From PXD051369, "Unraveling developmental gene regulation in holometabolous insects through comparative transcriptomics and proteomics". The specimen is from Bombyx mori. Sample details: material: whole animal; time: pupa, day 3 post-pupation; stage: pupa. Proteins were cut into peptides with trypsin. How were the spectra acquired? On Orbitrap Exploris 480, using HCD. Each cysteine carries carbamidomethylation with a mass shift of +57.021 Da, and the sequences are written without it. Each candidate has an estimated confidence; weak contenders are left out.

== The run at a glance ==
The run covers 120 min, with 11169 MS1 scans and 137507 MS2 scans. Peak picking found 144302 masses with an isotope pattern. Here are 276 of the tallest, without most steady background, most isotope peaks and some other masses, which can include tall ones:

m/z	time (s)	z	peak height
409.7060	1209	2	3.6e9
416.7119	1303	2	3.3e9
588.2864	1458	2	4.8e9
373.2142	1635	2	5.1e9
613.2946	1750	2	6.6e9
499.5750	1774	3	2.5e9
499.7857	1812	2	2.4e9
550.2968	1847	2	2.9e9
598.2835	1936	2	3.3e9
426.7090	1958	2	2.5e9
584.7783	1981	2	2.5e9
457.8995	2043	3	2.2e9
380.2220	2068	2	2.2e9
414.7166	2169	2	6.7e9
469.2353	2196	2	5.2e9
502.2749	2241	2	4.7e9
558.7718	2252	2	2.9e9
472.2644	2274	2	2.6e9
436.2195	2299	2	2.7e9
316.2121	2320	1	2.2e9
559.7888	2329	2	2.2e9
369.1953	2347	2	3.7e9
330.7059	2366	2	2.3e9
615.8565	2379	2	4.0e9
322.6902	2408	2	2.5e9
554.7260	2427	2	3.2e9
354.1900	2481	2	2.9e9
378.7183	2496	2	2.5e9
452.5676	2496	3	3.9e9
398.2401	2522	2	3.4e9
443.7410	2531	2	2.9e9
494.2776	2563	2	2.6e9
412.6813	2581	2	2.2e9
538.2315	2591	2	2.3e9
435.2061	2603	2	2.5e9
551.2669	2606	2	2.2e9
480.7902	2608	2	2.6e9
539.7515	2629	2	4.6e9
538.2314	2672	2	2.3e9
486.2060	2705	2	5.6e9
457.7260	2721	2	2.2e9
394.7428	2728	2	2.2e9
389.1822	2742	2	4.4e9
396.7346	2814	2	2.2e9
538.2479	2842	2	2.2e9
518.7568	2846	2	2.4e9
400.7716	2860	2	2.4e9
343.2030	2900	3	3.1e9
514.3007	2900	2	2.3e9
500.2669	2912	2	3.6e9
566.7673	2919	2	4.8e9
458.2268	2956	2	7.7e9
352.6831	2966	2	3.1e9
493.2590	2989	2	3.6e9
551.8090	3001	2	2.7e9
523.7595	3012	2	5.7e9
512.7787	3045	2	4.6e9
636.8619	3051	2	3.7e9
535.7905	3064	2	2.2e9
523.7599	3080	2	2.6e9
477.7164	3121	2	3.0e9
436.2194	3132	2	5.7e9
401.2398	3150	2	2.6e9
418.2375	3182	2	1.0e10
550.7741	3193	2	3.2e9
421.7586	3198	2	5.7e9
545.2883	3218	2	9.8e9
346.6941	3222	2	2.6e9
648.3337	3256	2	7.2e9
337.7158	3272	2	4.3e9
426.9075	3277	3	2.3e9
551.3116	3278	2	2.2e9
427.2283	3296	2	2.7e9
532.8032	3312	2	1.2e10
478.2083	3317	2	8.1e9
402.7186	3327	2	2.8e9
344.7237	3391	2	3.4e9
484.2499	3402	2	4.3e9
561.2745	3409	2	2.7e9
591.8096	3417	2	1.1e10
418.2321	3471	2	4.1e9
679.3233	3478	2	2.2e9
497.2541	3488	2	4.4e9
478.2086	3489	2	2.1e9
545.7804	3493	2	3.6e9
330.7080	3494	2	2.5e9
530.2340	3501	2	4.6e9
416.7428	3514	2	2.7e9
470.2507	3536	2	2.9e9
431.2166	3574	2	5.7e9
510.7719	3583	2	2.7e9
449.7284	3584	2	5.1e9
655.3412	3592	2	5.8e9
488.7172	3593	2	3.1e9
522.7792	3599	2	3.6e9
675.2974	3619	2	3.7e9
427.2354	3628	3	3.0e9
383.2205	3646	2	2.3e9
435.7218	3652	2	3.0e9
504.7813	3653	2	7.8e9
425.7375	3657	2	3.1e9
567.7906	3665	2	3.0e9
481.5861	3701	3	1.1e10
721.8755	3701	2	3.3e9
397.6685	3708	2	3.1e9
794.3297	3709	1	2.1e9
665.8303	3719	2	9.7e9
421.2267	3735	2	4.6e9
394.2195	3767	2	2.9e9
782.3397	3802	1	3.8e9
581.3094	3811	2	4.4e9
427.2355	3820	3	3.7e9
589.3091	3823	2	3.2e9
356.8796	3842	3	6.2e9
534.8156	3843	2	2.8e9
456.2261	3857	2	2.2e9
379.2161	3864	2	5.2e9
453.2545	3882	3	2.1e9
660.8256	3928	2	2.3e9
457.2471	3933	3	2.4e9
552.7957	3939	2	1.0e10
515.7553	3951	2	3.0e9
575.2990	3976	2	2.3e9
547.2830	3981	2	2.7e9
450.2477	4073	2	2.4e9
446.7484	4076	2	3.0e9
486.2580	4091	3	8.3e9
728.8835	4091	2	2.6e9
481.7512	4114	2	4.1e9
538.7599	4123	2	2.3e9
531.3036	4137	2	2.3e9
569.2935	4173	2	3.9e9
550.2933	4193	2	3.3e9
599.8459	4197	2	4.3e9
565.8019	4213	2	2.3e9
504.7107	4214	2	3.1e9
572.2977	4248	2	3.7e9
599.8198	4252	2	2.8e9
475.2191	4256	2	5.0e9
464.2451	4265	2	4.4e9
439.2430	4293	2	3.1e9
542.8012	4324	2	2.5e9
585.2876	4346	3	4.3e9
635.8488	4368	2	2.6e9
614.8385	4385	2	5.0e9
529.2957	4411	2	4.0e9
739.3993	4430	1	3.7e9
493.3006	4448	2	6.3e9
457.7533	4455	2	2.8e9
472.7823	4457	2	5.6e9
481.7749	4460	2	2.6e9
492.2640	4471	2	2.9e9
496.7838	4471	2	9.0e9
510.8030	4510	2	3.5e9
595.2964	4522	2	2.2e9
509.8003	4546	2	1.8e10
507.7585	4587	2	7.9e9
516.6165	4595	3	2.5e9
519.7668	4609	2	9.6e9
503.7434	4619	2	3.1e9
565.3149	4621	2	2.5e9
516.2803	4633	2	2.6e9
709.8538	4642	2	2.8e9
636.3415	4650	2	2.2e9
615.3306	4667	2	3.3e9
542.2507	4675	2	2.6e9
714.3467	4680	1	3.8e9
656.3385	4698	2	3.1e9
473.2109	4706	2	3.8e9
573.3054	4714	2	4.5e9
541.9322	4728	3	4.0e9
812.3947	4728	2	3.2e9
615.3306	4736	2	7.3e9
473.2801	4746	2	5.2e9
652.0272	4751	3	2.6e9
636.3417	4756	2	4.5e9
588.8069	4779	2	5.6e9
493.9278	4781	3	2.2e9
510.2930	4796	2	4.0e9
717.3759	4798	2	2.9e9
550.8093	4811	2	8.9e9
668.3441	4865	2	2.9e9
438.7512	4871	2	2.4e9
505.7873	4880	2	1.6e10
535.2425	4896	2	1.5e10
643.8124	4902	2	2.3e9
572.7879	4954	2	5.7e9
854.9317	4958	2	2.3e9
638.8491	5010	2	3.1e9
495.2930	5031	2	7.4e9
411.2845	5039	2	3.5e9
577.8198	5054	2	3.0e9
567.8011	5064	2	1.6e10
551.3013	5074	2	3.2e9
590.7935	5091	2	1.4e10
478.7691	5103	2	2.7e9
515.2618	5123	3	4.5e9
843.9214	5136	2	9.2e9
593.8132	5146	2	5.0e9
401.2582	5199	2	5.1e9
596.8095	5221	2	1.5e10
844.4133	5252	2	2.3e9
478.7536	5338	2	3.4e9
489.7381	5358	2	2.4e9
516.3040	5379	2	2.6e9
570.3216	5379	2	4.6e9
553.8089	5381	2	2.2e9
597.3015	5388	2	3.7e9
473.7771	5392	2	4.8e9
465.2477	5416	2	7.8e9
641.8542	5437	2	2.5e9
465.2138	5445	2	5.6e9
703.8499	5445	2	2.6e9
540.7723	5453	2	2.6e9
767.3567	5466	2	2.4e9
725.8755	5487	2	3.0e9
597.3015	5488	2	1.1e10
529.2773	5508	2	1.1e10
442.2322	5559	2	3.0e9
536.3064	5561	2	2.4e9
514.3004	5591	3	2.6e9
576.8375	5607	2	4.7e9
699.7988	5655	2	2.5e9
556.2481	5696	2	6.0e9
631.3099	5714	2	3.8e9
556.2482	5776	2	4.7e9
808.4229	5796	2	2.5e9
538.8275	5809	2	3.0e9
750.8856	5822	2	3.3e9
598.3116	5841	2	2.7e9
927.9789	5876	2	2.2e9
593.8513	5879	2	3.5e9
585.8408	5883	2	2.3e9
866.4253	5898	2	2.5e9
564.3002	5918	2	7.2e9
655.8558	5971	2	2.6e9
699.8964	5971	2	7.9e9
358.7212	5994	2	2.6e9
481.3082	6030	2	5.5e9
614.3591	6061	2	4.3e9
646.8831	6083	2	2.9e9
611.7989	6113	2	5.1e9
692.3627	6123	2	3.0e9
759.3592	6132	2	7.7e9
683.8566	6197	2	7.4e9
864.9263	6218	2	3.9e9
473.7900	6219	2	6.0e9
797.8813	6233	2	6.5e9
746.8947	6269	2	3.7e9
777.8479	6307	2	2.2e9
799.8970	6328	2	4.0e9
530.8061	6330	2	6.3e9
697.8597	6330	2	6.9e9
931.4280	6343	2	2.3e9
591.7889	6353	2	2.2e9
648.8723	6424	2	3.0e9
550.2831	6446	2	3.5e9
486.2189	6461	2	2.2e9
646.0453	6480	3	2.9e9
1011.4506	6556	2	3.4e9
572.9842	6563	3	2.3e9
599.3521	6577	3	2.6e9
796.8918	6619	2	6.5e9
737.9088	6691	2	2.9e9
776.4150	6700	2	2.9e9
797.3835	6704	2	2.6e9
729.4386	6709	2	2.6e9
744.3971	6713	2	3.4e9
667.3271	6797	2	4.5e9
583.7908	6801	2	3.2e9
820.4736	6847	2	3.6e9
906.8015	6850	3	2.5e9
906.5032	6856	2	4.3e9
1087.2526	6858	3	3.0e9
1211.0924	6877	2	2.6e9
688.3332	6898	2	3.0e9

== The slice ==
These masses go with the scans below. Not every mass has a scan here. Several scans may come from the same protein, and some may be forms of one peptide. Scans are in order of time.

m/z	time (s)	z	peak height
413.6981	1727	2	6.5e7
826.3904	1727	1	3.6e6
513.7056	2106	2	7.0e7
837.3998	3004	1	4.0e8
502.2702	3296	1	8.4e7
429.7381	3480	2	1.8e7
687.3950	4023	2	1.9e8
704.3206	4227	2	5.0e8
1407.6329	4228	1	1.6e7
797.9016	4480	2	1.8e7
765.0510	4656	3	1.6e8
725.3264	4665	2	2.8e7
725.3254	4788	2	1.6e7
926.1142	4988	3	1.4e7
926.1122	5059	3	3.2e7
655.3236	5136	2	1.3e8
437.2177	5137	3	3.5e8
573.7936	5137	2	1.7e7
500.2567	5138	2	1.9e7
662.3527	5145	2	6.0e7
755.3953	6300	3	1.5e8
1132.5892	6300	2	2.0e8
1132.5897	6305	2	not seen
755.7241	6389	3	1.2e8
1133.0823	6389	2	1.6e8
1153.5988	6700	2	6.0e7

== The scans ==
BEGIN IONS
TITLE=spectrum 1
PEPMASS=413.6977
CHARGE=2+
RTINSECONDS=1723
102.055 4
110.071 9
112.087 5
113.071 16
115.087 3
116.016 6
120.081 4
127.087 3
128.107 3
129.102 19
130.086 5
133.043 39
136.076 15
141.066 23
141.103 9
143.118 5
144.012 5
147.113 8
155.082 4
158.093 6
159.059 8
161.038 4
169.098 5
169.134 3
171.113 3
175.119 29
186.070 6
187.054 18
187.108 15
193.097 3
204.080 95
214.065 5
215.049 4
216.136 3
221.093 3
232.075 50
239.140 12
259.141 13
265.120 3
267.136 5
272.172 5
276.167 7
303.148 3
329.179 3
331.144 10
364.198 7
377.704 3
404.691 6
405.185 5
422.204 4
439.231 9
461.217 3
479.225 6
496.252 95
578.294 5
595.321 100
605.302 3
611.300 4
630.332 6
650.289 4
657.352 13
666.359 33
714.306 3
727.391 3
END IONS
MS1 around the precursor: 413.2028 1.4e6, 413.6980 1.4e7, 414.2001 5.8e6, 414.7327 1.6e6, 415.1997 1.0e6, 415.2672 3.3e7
Peak identities:
175.119	y1
276.167	y2
439.231	y3
496.252	y4
595.321	y5
666.359	y6
232.075	b2
331.144	b3
158.093	y1-NH3
259.141	y2-NH3
422.204	y3-NH3
479.225	y4-NH3
578.294	y5-NH3
214.065	b2-H2O
133.043	a1
204.080	a2
303.148	a3
404.691	precursor-H2O²⁺
405.185	precursor-NH3²⁺
143.118	AV-CO internal
171.113	AV internal
193.097	GY-CO internal
221.093	GY internal
265.120	YT internal
112.087	imm. R-NH3
136.076	imm. Y
Sequence: CAVGYTR
How sure: very strong
Other candidates: nothing close

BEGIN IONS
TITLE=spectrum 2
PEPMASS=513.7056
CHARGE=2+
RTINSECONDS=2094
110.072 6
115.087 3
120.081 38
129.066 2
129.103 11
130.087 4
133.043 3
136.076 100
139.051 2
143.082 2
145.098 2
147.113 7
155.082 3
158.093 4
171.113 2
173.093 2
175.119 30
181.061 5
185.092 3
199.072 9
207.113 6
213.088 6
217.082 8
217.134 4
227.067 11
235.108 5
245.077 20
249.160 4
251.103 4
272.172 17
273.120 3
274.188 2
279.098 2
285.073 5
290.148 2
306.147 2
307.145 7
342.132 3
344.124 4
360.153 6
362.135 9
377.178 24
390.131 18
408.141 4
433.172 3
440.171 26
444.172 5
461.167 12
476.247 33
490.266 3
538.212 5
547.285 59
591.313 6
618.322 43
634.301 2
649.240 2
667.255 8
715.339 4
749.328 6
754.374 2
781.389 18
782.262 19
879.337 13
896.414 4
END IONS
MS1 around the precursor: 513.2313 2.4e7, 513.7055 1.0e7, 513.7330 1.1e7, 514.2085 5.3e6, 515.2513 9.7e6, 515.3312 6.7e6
Peak identities:
147.113	y1
307.145	y2
538.212	y4
667.255	y5
879.337	y7
440.171	y7²⁺
360.153	b3
129.103	y1-H2O
130.087	y1-NH3
217.134	a2
120.081	imm. F
133.043	imm. C(cam)
Sequence: FPDECACK
How sure: very strong
Other candidates: nothing close

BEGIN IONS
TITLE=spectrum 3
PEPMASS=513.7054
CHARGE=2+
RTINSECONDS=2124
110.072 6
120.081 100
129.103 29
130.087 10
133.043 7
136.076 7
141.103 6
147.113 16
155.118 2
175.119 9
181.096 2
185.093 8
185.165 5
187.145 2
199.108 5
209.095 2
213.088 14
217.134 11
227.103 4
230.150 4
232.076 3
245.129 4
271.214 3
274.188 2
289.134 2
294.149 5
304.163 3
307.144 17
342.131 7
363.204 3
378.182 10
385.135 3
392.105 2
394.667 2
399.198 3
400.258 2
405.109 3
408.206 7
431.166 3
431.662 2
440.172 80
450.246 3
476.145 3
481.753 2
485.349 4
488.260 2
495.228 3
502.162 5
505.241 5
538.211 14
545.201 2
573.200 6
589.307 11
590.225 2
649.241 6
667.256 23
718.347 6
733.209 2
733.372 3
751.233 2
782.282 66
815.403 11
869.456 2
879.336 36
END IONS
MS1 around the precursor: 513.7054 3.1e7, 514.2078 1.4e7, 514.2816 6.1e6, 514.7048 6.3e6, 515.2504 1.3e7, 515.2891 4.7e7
Same precursor as scan 2. Shared peaks include that scan's y1, y2, y4, y5, y7 and y7²⁺.
Peak identities:
147.113	y1
307.144	y2
378.182	y3
538.211	y4
667.256	y5
782.282	y6
879.336	y7
440.172	y7²⁺
245.129	b2
129.103	y1-H2O
130.087	y1-NH3
289.134	y2-H2O
431.166	y7-H2O²⁺
431.662	y7-NH3²⁺
217.134	a2
185.093	PD-CO internal
213.088	PD internal
232.076	CA internal
342.131	PDE internal
392.105	CAC internal
405.109	DEC internal
476.145	DECA internal
502.162	PDEC internal
573.200	PDECA internal
120.081	imm. F
133.043	imm. C(cam)
Sequence: FPDECACK
How sure: very strong
Other candidates: nothing close

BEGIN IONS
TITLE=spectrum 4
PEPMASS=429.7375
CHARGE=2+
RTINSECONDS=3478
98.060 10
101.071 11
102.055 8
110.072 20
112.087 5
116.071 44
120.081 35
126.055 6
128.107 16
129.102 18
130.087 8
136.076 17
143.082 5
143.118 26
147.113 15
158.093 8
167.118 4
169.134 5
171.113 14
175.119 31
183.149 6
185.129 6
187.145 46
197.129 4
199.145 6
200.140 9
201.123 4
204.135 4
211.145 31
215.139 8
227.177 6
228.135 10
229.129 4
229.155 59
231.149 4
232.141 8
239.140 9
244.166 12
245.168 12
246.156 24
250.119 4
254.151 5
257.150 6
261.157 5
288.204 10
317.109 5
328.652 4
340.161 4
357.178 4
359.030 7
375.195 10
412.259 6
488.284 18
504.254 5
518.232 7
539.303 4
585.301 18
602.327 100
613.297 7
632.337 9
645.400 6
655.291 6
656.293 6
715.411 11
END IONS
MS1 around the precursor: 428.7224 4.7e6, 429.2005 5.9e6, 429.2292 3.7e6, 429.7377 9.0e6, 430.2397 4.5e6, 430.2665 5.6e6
Peak identities:
175.119	y1
246.156	y2
375.195	y3
488.284	y4
602.327	y5
715.411	y6
257.150	b2
158.093	y1-NH3
229.129	y2-NH3
585.301	y5-NH3
239.140	b2-H2O
116.071	a1
229.155	a2
200.140	IN-CO internal
228.135	IN internal
357.178	NIE internal
102.055	imm. E
112.087	imm. R-NH3
Sequence: [+42.0106]-TINIEAR
How sure: strong
Other candidates: nothing close

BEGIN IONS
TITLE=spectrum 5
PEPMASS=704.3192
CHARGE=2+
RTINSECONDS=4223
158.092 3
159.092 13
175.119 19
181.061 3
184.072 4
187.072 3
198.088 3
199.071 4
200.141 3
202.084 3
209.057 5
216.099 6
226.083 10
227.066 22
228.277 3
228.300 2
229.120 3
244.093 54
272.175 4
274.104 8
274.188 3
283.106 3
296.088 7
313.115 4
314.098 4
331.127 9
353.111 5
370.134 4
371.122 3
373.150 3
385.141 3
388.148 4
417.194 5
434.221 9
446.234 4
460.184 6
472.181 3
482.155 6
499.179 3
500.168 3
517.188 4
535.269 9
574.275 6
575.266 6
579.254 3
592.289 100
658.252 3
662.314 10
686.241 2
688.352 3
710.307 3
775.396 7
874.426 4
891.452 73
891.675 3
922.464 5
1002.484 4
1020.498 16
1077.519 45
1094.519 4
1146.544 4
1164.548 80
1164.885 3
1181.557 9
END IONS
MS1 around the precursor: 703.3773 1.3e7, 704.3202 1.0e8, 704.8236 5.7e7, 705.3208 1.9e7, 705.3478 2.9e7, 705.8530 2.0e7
Peak identities:
175.119	y1
274.188	y2
434.221	y3
535.269	y4
592.289	y5
891.452	y7
446.234	y7²⁺
1020.498	y8
1077.519	y9
1164.548	y10
244.093	b2
331.127	b3
388.148	b4
517.188	b5
158.092	y1-NH3
417.194	y3-NH3
574.275	y5-H2O
575.266	y5-NH3
688.352	y6-NH3
874.426	y7-NH3
1002.484	y8-H2O
1146.544	y10-H2O
226.083	b2-H2O
227.066	b2-NH3
313.115	b3-H2O
314.098	b3-NH3
370.134	b4-H2O
371.122	b4-NH3
499.179	b5-H2O
500.168	b5-NH3
686.241	b6-NH3
216.099	a2
187.072	GE internal
274.104	SGE internal
373.150	GEW internal
460.184	SGEW internal
159.092	imm. W
Sequence: DQSGEWLGTCVR
How sure: very strong
Other candidates: nothing close
Probably co-isolated: INSGDFISEAEAR, charge 2, m/z 704.84; its peaks: y6 662.314, y7 775.396, y8 922.464, y10 1094.519

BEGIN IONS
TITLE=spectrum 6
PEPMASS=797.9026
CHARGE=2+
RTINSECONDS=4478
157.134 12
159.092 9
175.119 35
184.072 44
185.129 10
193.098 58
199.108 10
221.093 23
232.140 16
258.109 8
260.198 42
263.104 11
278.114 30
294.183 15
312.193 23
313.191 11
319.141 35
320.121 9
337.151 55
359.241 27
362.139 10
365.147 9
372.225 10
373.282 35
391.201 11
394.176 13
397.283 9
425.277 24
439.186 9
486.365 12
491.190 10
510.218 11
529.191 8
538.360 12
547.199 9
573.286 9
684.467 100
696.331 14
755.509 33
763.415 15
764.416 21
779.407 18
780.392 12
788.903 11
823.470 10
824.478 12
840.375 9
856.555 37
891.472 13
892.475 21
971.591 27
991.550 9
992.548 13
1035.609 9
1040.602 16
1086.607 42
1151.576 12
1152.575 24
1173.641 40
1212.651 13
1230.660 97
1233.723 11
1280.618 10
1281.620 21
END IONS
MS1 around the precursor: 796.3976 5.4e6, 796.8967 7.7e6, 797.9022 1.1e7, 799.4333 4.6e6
Peak identities:
260.198	y2
373.282	y3
486.365	y4
684.467	y6
755.509	y7
856.555	y8
1086.607	y10
1173.641	y11
1230.660	y12
365.147	b4
1212.651	y12-H2O
184.072	b3-H2O
491.190	b6-H2O
337.151	a4
788.903	precursor-H2O²⁺
193.098	GY-CO internal
199.108	PT internal
221.093	GY internal
278.114	GYG internal
294.183	PTI-H2O internal
312.193	PTI internal
425.277	PTII internal
538.360	PTIII internal
Sequence: GSGYGSDDTAPTIIIK
How sure: very strong
Other candidates: nothing close

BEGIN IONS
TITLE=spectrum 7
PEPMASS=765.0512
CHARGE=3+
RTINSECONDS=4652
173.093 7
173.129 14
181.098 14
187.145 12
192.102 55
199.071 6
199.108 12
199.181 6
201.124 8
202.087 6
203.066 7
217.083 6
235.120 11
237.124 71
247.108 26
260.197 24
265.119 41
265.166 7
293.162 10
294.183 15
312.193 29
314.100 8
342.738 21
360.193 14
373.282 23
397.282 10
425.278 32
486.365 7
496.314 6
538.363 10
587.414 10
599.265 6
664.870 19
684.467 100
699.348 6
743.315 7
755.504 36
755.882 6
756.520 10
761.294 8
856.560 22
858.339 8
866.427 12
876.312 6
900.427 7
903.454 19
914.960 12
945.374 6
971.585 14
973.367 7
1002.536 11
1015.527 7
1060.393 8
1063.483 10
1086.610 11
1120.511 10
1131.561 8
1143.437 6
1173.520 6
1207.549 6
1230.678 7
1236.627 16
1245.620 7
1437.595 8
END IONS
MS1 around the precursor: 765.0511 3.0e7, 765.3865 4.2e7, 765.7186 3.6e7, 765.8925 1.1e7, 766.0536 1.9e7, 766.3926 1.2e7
Compared with scan 6, the neutral mass is about 698.34 Da heavier. The peaks in common include scan 6's y2, y3, y4, y6, y7, y8 and y10. Shifted by that mass: that scan's b4 to 1063.483 (b10 here).
Peak identities:
260.197	y2
373.282	y3
187.145	y3²⁺
486.365	y4
587.414	y5
684.467	y6
342.738	y6²⁺
755.504	y7
856.560	y8
971.585	y9
1086.610	y10
866.427	y17²⁺
914.960	y18²⁺
265.119	b2
699.348	b6
900.427	b9
1063.483	b10
1120.511	b11
1207.549	b12
1437.595	b14
247.108	b2-H2O
360.193	b3-H2O
237.124	a2
173.093	TA internal
173.129	IS-CO internal
181.098	PT-H2O internal
199.071	DT-H2O internal
199.108	PT internal
201.124	IS internal
203.066	SD internal
217.083	DT internal
235.120	PH internal
294.183	PTI-H2O internal
312.193	PTI internal
425.278	PTII internal
538.363	PTIII internal
Sequence: YTISPHGSGYGSDDTAPTIIIK
How sure: very strong
Other candidates: nothing close

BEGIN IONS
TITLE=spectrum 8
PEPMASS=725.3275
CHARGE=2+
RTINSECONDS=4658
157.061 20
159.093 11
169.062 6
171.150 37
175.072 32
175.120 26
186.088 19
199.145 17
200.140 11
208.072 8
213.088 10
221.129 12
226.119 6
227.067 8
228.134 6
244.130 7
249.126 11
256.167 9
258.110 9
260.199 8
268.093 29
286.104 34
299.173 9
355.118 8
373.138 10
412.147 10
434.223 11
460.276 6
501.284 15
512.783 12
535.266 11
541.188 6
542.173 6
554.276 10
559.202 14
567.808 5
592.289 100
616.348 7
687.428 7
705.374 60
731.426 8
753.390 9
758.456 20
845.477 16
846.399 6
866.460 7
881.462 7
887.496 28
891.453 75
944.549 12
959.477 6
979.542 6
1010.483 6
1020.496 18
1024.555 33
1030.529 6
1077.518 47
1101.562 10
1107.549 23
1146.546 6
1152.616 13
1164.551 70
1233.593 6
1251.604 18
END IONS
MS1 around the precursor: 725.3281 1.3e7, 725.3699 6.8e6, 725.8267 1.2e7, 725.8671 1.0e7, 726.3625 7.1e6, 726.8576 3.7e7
Against scan 5, this peptide measures about 42.02 Da heavier. Recurring here: that scan's y1, y3, y4, y5, y7, y8, y9 and y10. Shifted by that mass: scan 5's b2 to 286.104, b3 to 373.138, b5 to 559.202.
Peak identities:
175.120	y1
434.223	y3
535.266	y4
592.289	y5
705.374	y6
891.453	y7
1020.496	y8
1077.518	y9
1164.551	y10
286.104	b2
373.138	b3
559.202	b5
1146.546	y10-H2O
268.093	b2-H2O
412.147	b4-H2O
541.188	b5-H2O
542.173	b5-NH3
258.110	a2
159.093	imm. W
Sequence: [+42.0106]-DQSGEWLGTCVR
How sure: moderate
Other candidates: nothing close

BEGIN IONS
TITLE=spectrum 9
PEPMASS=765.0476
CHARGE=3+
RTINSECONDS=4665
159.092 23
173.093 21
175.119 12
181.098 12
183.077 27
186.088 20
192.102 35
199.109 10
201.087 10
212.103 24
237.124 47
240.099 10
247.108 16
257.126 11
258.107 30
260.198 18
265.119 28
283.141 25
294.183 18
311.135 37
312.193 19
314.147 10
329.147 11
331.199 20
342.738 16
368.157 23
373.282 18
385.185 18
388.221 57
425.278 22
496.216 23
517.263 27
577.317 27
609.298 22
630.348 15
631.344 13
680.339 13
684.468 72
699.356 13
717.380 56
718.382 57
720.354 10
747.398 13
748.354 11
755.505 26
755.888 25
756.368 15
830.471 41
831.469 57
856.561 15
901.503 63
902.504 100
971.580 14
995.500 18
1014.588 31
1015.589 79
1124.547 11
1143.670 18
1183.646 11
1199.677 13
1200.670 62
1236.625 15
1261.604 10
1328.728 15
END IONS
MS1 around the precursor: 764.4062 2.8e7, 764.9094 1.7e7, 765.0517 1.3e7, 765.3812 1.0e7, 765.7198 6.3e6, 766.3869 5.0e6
The same precursor as scan 7 and at about the same time. Shared peaks include that scan's b2, y2, y3, y6, y6²⁺, y7, y8 and y9.
Peak identities:
260.198	y2
373.282	y3
684.468	y6
342.738	y6²⁺
755.505	y7
856.561	y8
971.580	y9
265.119	b2
756.368	b7
247.108	b2-H2O
237.124	a2
Sequence: YTISPHGSGYGSDDTAPTIIIK
How sure: strong
Other candidates: nothing close
Probably co-isolated: EAGAGQLAISLEGPSK, charge 2, m/z 764.41; its peaks: b2 201.087, b3 258.107, b4 329.147, y3 331.199, y4 388.221, y5 517.263, y6 630.348, y7 717.380, y8 830.471, y9 901.503, y10 1014.588

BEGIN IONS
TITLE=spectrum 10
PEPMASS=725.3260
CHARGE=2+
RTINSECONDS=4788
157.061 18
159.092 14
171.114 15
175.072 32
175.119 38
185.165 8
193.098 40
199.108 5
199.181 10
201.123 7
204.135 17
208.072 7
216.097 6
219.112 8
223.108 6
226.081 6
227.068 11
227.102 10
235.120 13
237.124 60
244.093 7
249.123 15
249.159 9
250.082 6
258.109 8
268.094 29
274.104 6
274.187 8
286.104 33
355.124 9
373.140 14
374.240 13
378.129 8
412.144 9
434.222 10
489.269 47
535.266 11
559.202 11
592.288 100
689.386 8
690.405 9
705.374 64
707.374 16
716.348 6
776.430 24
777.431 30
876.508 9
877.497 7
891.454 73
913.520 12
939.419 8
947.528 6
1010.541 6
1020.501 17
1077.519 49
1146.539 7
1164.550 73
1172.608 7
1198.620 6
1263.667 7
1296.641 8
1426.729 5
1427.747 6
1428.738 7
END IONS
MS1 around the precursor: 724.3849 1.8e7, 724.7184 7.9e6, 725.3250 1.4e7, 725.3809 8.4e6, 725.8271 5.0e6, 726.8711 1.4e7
Compared with scan 5, the neutral mass is about 42.01 Da heavier. Shared peaks include scan 5's y2, y3, y4, y5, y7, y8, y9 and y10. Moved by the same mass: scan 5's b2 to 286.104, b3 to 373.140, b5 to 559.202.
Peak identities:
175.119	y1
274.187	y2
434.222	y3
535.266	y4
592.288	y5
705.374	y6
891.454	y7
1020.501	y8
1077.519	y9
1164.550	y10
286.104	b2
373.140	b3
559.202	b5
1146.539	y10-H2O
268.094	b2-H2O
355.124	b3-H2O
412.144	b4-H2O
258.109	a2
171.114	LG internal
216.097	QS internal
274.104	SGE internal
159.092	imm. W
Sequence: [+42.0106]-DQSGEWLGTCVR
How sure: moderate
Other candidates: nothing close

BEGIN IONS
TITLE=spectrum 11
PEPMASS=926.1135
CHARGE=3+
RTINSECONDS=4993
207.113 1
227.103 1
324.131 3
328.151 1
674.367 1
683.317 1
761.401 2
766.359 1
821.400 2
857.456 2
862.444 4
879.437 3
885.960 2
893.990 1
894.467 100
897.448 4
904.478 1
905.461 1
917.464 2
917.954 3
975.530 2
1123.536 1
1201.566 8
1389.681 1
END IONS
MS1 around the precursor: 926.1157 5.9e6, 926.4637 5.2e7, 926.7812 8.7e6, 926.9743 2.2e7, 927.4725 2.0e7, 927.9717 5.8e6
Peak identities:
674.367	y6
761.401	y7
862.444	y8
975.530	y9
1389.681	y13
324.131	b3
683.317	b6
897.448	b8
1123.536	b10
766.359	b7-H2O
879.437	b8-H2O
Sequence: DAHPYVTLPETYN[+0.9840]GNQLTSYGGHIK
How sure: moderate
Other candidates: DAHPYVTLPETYNGN[+0.9840]QLTSYGGHIK (very weak)

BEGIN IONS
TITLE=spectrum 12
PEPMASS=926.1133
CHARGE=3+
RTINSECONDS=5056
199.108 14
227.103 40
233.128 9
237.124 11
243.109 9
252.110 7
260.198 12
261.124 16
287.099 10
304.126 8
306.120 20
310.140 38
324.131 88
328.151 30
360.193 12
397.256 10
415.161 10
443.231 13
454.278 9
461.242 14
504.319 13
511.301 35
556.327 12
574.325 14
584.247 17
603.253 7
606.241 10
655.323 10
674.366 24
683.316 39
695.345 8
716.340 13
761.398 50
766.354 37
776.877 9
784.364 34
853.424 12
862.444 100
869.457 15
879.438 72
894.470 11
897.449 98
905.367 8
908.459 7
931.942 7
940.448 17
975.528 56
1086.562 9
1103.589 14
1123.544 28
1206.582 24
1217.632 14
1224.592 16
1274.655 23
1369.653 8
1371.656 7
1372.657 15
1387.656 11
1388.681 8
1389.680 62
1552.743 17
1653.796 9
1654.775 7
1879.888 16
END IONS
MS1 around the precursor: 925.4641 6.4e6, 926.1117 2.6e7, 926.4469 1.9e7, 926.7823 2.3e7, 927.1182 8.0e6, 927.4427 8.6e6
Peak identities:
260.198	y2
397.256	y3
454.278	y4
511.301	y5
674.366	y6
761.398	y7
862.444	y8
975.528	y9
1103.589	y10
1217.632	y11
1274.655	y12
1389.680	y13
695.345	y13²⁺
1552.743	y14
776.877	y14²⁺
1653.796	y15
1879.888	y17
940.448	y17²⁺
324.131	b3
584.247	b5
683.316	b6
784.364	b7
897.449	b8
1123.544	b10
1224.592	b11
1387.656	b12
1086.562	y10-NH3
1372.657	y13-NH3
931.942	y17-NH3²⁺
306.120	b3-H2O
766.354	b7-H2O
879.438	b8-H2O
1206.582	b11-H2O
1369.653	b12-H2O
655.323	a6
869.457	a8
199.108	PE-CO internal
227.103	PE internal
233.128	PY-CO internal
243.109	NQ internal
252.110	GGH internal
261.124	PY internal
287.099	N[+0.9840]GN internal
310.140	PET-H2O internal
328.151	PET internal
360.193	PYV internal
415.161	N[+0.9840]GNQ internal
461.242	PYVT internal
574.325	PYVTL internal
606.241	PETYN[+0.9840] internal
Sequence: DAHPYVTLPETYN[+0.9840]GNQLTSYGGHIK
How sure: very strong
Other candidates: nothing close

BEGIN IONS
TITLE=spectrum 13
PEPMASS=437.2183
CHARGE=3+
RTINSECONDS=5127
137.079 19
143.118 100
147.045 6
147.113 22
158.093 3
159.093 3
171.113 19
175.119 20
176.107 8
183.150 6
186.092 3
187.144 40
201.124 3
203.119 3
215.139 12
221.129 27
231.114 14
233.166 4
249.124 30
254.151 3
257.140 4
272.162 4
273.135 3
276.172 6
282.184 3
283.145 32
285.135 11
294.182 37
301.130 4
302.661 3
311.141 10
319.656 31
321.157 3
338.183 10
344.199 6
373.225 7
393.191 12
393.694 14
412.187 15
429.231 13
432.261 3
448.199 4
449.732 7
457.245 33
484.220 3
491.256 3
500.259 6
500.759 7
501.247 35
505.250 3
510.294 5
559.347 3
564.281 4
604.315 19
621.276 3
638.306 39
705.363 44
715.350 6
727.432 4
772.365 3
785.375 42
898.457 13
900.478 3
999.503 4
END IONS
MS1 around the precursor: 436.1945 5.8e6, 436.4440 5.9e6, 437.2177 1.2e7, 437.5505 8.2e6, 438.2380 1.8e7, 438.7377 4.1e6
Peak identities:
175.119	y1
338.183	y2
501.247	y3
638.306	y4
319.656	y4²⁺
785.375	y5
393.191	y5²⁺
898.457	y6
449.732	y6²⁺
999.503	y7
500.259	y7²⁺
311.141	b2
412.187	b3
158.093	y1-NH3
321.157	y2-NH3
484.220	y3-NH3
621.276	y4-NH3
491.256	y7-H2O²⁺
283.145	a2
448.199	FHY internal
500.759	y7²⁺ M+1
Sequence: YFTLFHYYR
How sure: very strong
Other candidates: nothing close

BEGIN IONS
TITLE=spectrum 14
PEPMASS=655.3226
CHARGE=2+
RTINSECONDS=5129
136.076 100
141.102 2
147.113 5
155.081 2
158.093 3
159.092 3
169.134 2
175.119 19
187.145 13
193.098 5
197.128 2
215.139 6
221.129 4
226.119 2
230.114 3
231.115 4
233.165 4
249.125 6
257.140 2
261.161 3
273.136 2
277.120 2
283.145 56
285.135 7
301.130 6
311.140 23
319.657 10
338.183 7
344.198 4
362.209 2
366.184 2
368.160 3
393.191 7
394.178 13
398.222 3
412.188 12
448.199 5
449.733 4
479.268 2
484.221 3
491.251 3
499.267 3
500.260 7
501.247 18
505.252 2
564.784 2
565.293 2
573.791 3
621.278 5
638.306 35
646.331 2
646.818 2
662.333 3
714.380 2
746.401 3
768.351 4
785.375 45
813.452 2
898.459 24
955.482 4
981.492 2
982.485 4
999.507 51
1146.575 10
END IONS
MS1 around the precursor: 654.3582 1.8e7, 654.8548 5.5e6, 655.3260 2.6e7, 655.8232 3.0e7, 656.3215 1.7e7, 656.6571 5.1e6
The same neutral mass as scan 13, at another charge and at about the same time. Shared peaks include scan 13's y4, y4²⁺, y5, y5²⁺, y6, y6²⁺, y7 and y7²⁺.
Peak identities:
175.119	y1
338.183	y2
501.247	y3
638.306	y4
319.657	y4²⁺
785.375	y5
393.191	y5²⁺
898.459	y6
449.733	y6²⁺
999.507	y7
500.260	y7²⁺
1146.575	y8
573.791	y8²⁺
311.140	b2
412.188	b3
158.093	y1-NH3
484.221	y3-NH3
621.278	y4-NH3
768.351	y5-NH3
981.492	y7-H2O
982.485	y7-NH3
491.251	y7-H2O²⁺
564.784	y8-H2O²⁺
394.178	b3-H2O
283.145	a2
187.145	TL-CO internal
197.128	TL-H2O internal
215.139	TL internal
221.129	FT-CO internal
231.115	FT-H2O internal
233.165	LF-CO internal
249.125	FT internal
257.140	FH-CO internal
261.161	LF internal
273.136	HY-CO internal
285.135	FH internal
301.130	HY internal
344.198	FTL-H2O internal
362.209	FTL internal
398.222	LFH internal
448.199	FHY internal
499.267	TLFH internal
136.076	imm. Y
Sequence: YFTLFHYYR
How sure: very strong
Other candidates: nothing close

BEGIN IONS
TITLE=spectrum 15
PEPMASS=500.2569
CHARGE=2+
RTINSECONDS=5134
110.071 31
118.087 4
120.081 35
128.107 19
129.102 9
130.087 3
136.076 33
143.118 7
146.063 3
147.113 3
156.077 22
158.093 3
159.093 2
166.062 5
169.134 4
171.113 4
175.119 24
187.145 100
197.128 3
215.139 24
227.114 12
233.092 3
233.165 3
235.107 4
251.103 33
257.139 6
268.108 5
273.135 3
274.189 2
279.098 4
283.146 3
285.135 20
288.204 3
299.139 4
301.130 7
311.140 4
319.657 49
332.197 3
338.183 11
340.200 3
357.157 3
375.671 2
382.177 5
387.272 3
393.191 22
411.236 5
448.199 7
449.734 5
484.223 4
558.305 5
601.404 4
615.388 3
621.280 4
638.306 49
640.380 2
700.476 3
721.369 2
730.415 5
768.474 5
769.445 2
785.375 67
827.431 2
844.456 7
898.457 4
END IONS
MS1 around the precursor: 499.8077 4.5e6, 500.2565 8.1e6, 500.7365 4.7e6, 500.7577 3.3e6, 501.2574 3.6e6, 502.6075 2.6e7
Compared with scan 14, this peptide measures about 310.13 Da lighter. Shared peaks include scan 14's y1, y2, y4, y4²⁺, y5, y5²⁺, y6 and y6²⁺.
Peak identities:
175.119	y1
338.183	y2
638.306	y4
319.657	y4²⁺
785.375	y5
393.191	y5²⁺
898.457	y6
449.734	y6²⁺
215.139	b2
158.093	y1-NH3
484.223	y3-NH3
621.280	y4-NH3
311.140	y4-NH3²⁺
197.128	b2-H2O
187.145	a2
257.139	FH-CO internal
273.135	HY-CO internal
285.135	FH internal
301.130	HY internal
448.199	FHY internal
110.071	imm. H
120.081	imm. F
136.076	imm. Y
Sequence: TLFHYYR
How sure: strong
Other candidates: nothing close

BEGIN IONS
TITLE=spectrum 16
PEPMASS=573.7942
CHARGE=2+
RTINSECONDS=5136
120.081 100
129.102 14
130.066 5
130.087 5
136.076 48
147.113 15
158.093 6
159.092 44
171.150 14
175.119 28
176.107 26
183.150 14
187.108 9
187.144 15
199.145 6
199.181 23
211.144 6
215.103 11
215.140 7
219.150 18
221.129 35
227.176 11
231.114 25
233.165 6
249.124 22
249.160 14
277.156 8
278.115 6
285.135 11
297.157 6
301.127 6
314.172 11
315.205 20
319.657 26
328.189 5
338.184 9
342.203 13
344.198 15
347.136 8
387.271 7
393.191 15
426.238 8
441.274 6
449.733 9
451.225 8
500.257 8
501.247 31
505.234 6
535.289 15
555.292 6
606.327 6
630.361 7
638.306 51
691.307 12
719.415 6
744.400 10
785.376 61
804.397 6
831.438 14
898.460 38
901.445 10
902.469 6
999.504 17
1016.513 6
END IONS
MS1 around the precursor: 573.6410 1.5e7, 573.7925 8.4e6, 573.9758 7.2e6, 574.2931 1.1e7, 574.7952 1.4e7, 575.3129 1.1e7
Compared with scan 15, the neutral mass is about 147.07 Da heavier. The two peak together, so the shorter may have broken off the longer in the ion source. Recurring here: scan 15's y1, y2, y4, y4²⁺, y5, y5²⁺, y6 and y6²⁺.
Peak identities:
175.119	y1
338.184	y2
501.247	y3
638.306	y4
319.657	y4²⁺
785.376	y5
393.191	y5²⁺
898.460	y6
449.733	y6²⁺
999.504	y7
500.257	y7²⁺
249.124	b2
158.093	y1-NH3
231.114	b2-H2O
344.198	b3-H2O
221.129	a2
187.144	TL-CO internal
215.140	TL internal
285.135	FH internal
120.081	imm. F
136.076	imm. Y
Sequence: FTLFHYYR
How sure: very strong
Other candidates: nothing close

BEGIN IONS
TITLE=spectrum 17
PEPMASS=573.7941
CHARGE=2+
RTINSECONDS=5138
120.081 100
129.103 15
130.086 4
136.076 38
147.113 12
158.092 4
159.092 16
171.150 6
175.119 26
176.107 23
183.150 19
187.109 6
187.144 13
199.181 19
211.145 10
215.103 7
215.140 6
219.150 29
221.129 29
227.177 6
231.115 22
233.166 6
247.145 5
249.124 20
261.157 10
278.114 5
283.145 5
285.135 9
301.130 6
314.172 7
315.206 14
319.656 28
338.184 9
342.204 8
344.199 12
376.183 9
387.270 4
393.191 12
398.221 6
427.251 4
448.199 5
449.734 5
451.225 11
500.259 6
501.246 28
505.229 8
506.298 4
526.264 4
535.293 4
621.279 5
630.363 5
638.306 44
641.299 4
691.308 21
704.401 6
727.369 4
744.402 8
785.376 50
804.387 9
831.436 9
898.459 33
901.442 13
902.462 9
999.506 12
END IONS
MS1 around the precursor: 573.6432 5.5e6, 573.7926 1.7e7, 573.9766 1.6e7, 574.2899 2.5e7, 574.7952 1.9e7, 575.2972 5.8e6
The same precursor as scan 16 and at about the same time. The peaks in common include scan 16's y4, y4²⁺, y5, y5²⁺, y6, y6²⁺, y7 and y7²⁺.
Peak identities:
175.119	y1
338.184	y2
501.246	y3
638.306	y4
319.656	y4²⁺
785.376	y5
393.191	y5²⁺
898.459	y6
449.734	y6²⁺
999.506	y7
500.259	y7²⁺
249.124	b2
158.092	y1-NH3
621.279	y4-NH3
231.115	b2-H2O
344.199	b3-H2O
221.129	a2
187.144	TL-CO internal
215.140	TL internal
285.135	FH internal
301.130	HY internal
398.221	LFH internal
448.199	FHY internal
120.081	imm. F
136.076	imm. Y
Sequence: FTLFHYYR
How sure: very strong
Other candidates: nothing close

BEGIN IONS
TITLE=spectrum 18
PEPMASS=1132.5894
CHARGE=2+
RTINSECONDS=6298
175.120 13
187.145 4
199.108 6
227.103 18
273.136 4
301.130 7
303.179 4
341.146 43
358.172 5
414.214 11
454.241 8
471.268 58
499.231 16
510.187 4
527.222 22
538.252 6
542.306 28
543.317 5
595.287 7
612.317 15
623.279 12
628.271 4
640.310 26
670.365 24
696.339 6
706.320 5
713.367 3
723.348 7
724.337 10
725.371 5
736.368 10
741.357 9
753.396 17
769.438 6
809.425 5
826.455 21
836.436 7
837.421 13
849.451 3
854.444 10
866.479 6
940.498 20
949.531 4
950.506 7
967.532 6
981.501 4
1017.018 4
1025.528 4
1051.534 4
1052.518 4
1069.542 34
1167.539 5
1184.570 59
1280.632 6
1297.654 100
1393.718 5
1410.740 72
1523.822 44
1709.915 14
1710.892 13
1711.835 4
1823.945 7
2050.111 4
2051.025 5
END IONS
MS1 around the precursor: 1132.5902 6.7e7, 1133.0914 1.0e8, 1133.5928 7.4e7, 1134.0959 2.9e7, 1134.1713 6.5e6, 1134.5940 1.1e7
Peak identities:
175.120	y1
303.179	y2
471.268	y4
542.306	y5
670.365	y6
769.438	y7
826.455	y8
940.498	y9
1069.542	y10
1184.570	y11
1297.654	y12
1410.740	y13
1523.822	y14
1709.915	y15
1823.945	y16
1025.528	y18²⁺
741.357	b6
854.444	b7
967.532	b8
454.241	y4-NH3
809.425	y8-NH3
1051.534	y10-H2O
1052.518	y10-NH3
1167.539	y11-NH3
1280.632	y12-NH3
1393.718	y13-NH3
1017.018	y18-NH3²⁺
538.252	b5-NH3
723.348	b6-H2O
724.337	b6-NH3
836.436	b7-H2O
837.421	b7-NH3
950.506	b8-NH3
187.145	a2
713.367	a6
199.108	TP internal
227.103	PE internal
273.136	NW-CO internal
301.130	NW internal
341.146	PEN internal
414.214	NWL internal
640.310	PENWL internal
753.396	PENWLI internal
Sequence: LTPENWLILDENGVQAPAQR
How sure: very strong
Other candidates: nothing close

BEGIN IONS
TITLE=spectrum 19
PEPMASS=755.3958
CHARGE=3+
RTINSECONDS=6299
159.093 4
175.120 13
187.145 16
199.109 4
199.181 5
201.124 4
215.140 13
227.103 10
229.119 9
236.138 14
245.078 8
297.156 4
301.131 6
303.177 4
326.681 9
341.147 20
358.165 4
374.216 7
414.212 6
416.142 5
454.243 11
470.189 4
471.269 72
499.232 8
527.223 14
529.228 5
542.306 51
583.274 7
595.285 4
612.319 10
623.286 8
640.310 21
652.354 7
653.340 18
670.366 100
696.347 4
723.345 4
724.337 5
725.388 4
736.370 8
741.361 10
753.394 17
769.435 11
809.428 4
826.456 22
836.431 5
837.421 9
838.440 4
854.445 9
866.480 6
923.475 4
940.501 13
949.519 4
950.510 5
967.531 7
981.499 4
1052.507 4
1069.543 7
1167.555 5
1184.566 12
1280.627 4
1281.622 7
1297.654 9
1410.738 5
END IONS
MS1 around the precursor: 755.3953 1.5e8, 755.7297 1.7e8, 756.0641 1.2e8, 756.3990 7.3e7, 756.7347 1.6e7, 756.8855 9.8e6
Same neutral mass as scan 18, at another charge and at about the same time. The peaks in common include scan 18's y6, y7, y8, y9, y10, y11, y12 and y13.
Peak identities:
175.120	y1
303.177	y2
374.216	y3
471.269	y4
236.138	y4²⁺
542.306	y5
670.366	y6
769.435	y7
826.456	y8
940.501	y9
1069.543	y10
1184.566	y11
1297.654	y12
1410.738	y13
215.140	b2
741.361	b6
854.445	b7
967.531	b8
454.243	y4-NH3
653.340	y6-NH3
809.428	y8-NH3
923.475	y9-NH3
1052.507	y10-NH3
1280.627	y12-NH3
723.345	b6-H2O
724.337	b6-NH3
836.431	b7-H2O
837.421	b7-NH3
949.519	b8-H2O
187.145	a2
199.109	TP internal
201.124	LD-CO internal
227.103	PE internal
229.119	LD internal
245.078	DE internal
297.156	QAP internal
301.131	NW internal
341.147	PEN internal
414.212	NWL internal
416.142	DENG internal
527.223	PENW internal
640.310	PENWL internal
753.394	PENWLI internal
159.093	imm. W
Sequence: LTPENWLILDENGVQAPAQR
How sure: very strong
Other candidates: nothing close

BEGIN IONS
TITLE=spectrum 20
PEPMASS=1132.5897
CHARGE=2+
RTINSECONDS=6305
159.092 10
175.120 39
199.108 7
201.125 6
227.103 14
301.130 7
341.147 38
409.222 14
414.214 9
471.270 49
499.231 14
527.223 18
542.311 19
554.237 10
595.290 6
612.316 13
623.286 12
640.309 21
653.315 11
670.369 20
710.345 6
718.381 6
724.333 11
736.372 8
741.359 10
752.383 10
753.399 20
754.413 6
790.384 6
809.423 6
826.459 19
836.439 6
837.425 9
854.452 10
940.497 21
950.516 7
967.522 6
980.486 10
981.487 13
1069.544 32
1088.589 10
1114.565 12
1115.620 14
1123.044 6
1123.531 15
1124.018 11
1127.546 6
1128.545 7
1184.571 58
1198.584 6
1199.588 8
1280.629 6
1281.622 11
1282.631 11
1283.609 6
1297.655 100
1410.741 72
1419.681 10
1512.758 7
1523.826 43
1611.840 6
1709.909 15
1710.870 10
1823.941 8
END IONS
Same precursor as scan 18 and at about the same time. Shared peaks include scan 18's y9, y10, y11, y12, y13, y14, y15 and y16.
Peak identities:
175.120	y1
471.270	y4
542.311	y5
670.369	y6
826.459	y8
940.497	y9
1069.544	y10
1184.571	y11
1297.655	y12
1410.741	y13
1523.826	y14
1709.909	y15
1823.941	y16
741.359	b6
854.452	b7
967.522	b8
809.423	y8-NH3
1280.629	y12-NH3
724.333	b6-NH3
836.439	b7-H2O
837.425	b7-NH3
950.516	b8-NH3
199.108	TP internal
227.103	PE internal
301.130	NW internal
341.147	PEN internal
414.214	NWL internal
640.309	PENWL internal
753.399	PENWLI internal
159.092	imm. W
Sequence: LTPENWLILDENGVQAPAQR
How sure: very strong
Other candidates: nothing close

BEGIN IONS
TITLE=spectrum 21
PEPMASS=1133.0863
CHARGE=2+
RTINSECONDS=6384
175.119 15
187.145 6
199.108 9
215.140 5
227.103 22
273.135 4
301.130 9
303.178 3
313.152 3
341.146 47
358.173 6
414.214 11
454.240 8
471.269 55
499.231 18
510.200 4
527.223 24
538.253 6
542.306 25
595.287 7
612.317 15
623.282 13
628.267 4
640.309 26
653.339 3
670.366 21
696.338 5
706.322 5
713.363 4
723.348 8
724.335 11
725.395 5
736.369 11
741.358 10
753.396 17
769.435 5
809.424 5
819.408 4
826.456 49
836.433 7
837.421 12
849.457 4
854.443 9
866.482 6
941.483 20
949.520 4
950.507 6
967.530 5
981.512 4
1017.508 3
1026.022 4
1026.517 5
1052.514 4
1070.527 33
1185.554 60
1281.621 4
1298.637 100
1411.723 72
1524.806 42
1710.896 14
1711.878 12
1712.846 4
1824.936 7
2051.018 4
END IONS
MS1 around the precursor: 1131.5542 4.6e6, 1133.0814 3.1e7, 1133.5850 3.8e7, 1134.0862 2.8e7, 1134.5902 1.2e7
Against scan 19, the neutral mass is about 0.99 Da heavier. The peaks in common include that scan's b8, y1, y2, y4, y5, y6, y7 and y8. Moved by the same mass: that scan's y9 to 941.483, y10 to 1070.527, y11 to 1185.554, y12 to 1298.637, y13 to 1411.723.
Peak identities:
175.119	y1
303.178	y2
471.269	y4
542.306	y5
670.366	y6
769.435	y7
826.456	y8
941.483	y9
1070.527	y10
1185.554	y11
1298.637	y12
1411.723	y13
1524.806	y14
1710.896	y15
1824.936	y16
2051.018	y18
1026.022	y18²⁺
215.140	b2
741.358	b6
854.443	b7
967.530	b8
454.240	y4-NH3
653.339	y6-NH3
809.424	y8-NH3
1052.514	y10-H2O
1281.621	y12-NH3
1017.508	y18-NH3²⁺
538.253	b5-NH3
723.348	b6-H2O
724.335	b6-NH3
836.433	b7-H2O
837.421	b7-NH3
949.520	b8-H2O
950.507	b8-NH3
187.145	a2
713.363	a6
199.108	TP internal
227.103	PE internal
273.135	NW-CO internal
301.130	NW internal
341.146	PEN internal
414.214	NWL internal
527.223	PENW internal
640.309	PENWL internal
753.396	PENWLI internal
1026.517	y18²⁺ M+1
Sequence: LTPENWLILDEN[+0.9840]GVQAPAQR
How sure: very strong
Other candidates: nothing close

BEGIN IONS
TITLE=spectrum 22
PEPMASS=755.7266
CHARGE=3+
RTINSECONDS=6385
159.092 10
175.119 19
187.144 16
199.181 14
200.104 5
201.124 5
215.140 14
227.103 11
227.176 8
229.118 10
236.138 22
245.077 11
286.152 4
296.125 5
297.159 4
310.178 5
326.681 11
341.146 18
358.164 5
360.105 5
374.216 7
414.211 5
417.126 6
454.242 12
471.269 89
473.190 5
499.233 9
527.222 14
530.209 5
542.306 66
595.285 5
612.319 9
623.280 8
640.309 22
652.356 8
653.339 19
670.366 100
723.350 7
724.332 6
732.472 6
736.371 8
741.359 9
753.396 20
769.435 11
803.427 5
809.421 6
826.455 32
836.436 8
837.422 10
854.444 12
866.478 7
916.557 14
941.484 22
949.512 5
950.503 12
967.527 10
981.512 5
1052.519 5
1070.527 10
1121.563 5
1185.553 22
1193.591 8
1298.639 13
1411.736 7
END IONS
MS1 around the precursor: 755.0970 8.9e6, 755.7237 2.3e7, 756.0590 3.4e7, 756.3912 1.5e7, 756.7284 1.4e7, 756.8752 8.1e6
The same neutral mass as scan 21, at another charge and at about the same time. Recurring here: scan 21's y5, y6, y7, y8, y9, y10, y11 and y12.
Peak identities:
175.119	y1
374.216	y3
471.269	y4
236.138	y4²⁺
542.306	y5
670.366	y6
769.435	y7
826.455	y8
941.484	y9
1070.527	y10
1185.553	y11
1298.639	y12
215.140	b2
741.359	b6
854.444	b7
967.527	b8
286.152	y2-NH3
454.242	y4-NH3
653.339	y6-NH3
809.421	y8-NH3
1052.519	y10-H2O
723.350	b6-H2O
724.332	b6-NH3
836.436	b7-H2O
837.422	b7-NH3
949.512	b8-H2O
950.503	b8-NH3
187.144	a2
199.181	LI-CO internal
200.104	QA internal
201.124	LD-CO internal
227.103	PE internal
227.176	LI internal
229.118	LD internal
245.077	DE internal
297.159	QAP internal
341.146	PEN internal
358.164	LDE internal
360.105	DEN[+0.9840] internal
417.126	DEN[+0.9840]G internal
473.190	LDEN[+0.9840] internal
640.309	PENWL internal
753.396	PENWLI internal
159.092	imm. W
Sequence: LTPENWLILDEN[+0.9840]GVQAPAQR
How sure: very strong
Other candidates: nothing close

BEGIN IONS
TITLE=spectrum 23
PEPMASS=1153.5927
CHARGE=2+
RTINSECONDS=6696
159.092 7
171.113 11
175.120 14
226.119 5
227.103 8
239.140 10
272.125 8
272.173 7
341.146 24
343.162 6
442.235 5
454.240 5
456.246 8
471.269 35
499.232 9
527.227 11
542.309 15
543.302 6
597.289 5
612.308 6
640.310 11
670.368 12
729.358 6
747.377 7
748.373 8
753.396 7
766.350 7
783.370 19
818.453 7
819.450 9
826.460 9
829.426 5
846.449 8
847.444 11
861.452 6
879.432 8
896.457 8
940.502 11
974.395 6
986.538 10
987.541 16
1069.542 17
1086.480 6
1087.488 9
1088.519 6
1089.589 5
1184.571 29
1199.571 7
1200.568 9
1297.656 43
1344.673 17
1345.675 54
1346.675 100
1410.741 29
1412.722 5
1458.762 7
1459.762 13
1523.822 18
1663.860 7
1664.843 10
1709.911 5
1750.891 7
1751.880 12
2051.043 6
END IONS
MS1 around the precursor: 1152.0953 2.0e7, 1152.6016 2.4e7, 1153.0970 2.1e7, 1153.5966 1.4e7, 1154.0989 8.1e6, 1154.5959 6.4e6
Compared with scan 19, this peptide measures about 42.01 Da heavier. Shared peaks include scan 19's y5, y6, y8, y9, y10, y11, y12 and y13. Shifted by that mass: scan 19's b6 to 783.370, b7 to 896.457.
Peak identities:
175.120	y1
471.269	y4
542.309	y5
670.368	y6
826.460	y8
940.502	y9
1069.542	y10
1184.571	y11
1297.656	y12
1410.741	y13
1523.822	y14
1709.911	y15
597.289	b5
783.370	b6
896.457	b7
454.240	y4-NH3
846.449	y15-H2O²⁺
239.140	b2-H2O
766.350	b6-NH3
879.432	b7-NH3
341.146	PEN internal
527.227	PENW internal
640.310	PENWL internal
753.396	PENWLI internal
159.092	imm. W
Sequence: [+42.0106]-LTPENWLILDENGVQAPAQR
How sure: moderate
Other candidates: nothing close

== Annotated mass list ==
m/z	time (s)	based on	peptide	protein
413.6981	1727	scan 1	CAVGYTR	Hemolin (A0A8R2R804)
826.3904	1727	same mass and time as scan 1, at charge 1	CAVGYTR	Hemolin (A0A8R2R804)
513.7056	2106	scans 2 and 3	FPDECACK	Hemolin (A0A8R2R804)
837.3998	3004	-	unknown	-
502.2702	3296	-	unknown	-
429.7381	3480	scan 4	[+42.0106]-TINIEAR	Hemolin (A0A8R2R804)
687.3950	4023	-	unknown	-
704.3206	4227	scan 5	DQSGEWLGTCVR	Hemolin (A0A8R2R804)
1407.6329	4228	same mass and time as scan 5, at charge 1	DQSGEWLGTCVR	Hemolin (A0A8R2R804)
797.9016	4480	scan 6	GSGYGSDDTAPTIIIK	Hemolin (A0A8R2R804)
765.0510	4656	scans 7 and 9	YTISPHGSGYGSDDTAPTIIIK	Hemolin (A0A8R2R804)
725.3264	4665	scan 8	[+42.0106]-DQSGEWLGTCVR (uncertain)	Hemolin (A0A8R2R804), if the peptide is right
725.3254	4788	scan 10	[+42.0106]-DQSGEWLGTCVR (uncertain)	Hemolin (A0A8R2R804), if the peptide is right
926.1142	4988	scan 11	DAHPYVTLPETYN[+0.9840]GNQLTSYGGHIK (site uncertain)	Hemolin (A0A8R2R804)
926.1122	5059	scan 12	DAHPYVTLPETYN[+0.9840]GNQLTSYGGHIK	Hemolin (A0A8R2R804)
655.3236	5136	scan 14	YFTLFHYYR	Hemolin (A0A8R2R804)
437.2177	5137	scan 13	YFTLFHYYR	Hemolin (A0A8R2R804)
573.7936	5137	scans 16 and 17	FTLFHYYR	Hemolin (A0A8R2R804)
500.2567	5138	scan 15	TLFHYYR	Hemolin (A0A8R2R804)
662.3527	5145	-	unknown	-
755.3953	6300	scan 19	LTPENWLILDENGVQAPAQR	Hemolin (A0A8R2R804)
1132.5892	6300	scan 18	LTPENWLILDENGVQAPAQR	Hemolin (A0A8R2R804)
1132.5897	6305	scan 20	LTPENWLILDENGVQAPAQR	Hemolin (A0A8R2R804)
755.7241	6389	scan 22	LTPENWLILDEN[+0.9840]GVQAPAQR	Hemolin (A0A8R2R804)
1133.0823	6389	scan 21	LTPENWLILDEN[+0.9840]GVQAPAQR	Hemolin (A0A8R2R804)
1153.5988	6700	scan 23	[+42.0106]-LTPENWLILDENGVQAPAQR (uncertain)	Hemolin (A0A8R2R804), if the peptide is right

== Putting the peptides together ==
- Scans 1, 2, 3, 4, 5, 6, 7, 9, 11, 12, 13, 14, 15, 16, 17, 18, 19, 20, 21 and 22: 11 peptides of Hemolin (A0A8R2R804). These scans cover residues 1493-1539, 1542-1550, 1556-1582, 1646-1664 and 1756-1763 of its 4228 residues. Scans 8, 10 and 23 may belong here too.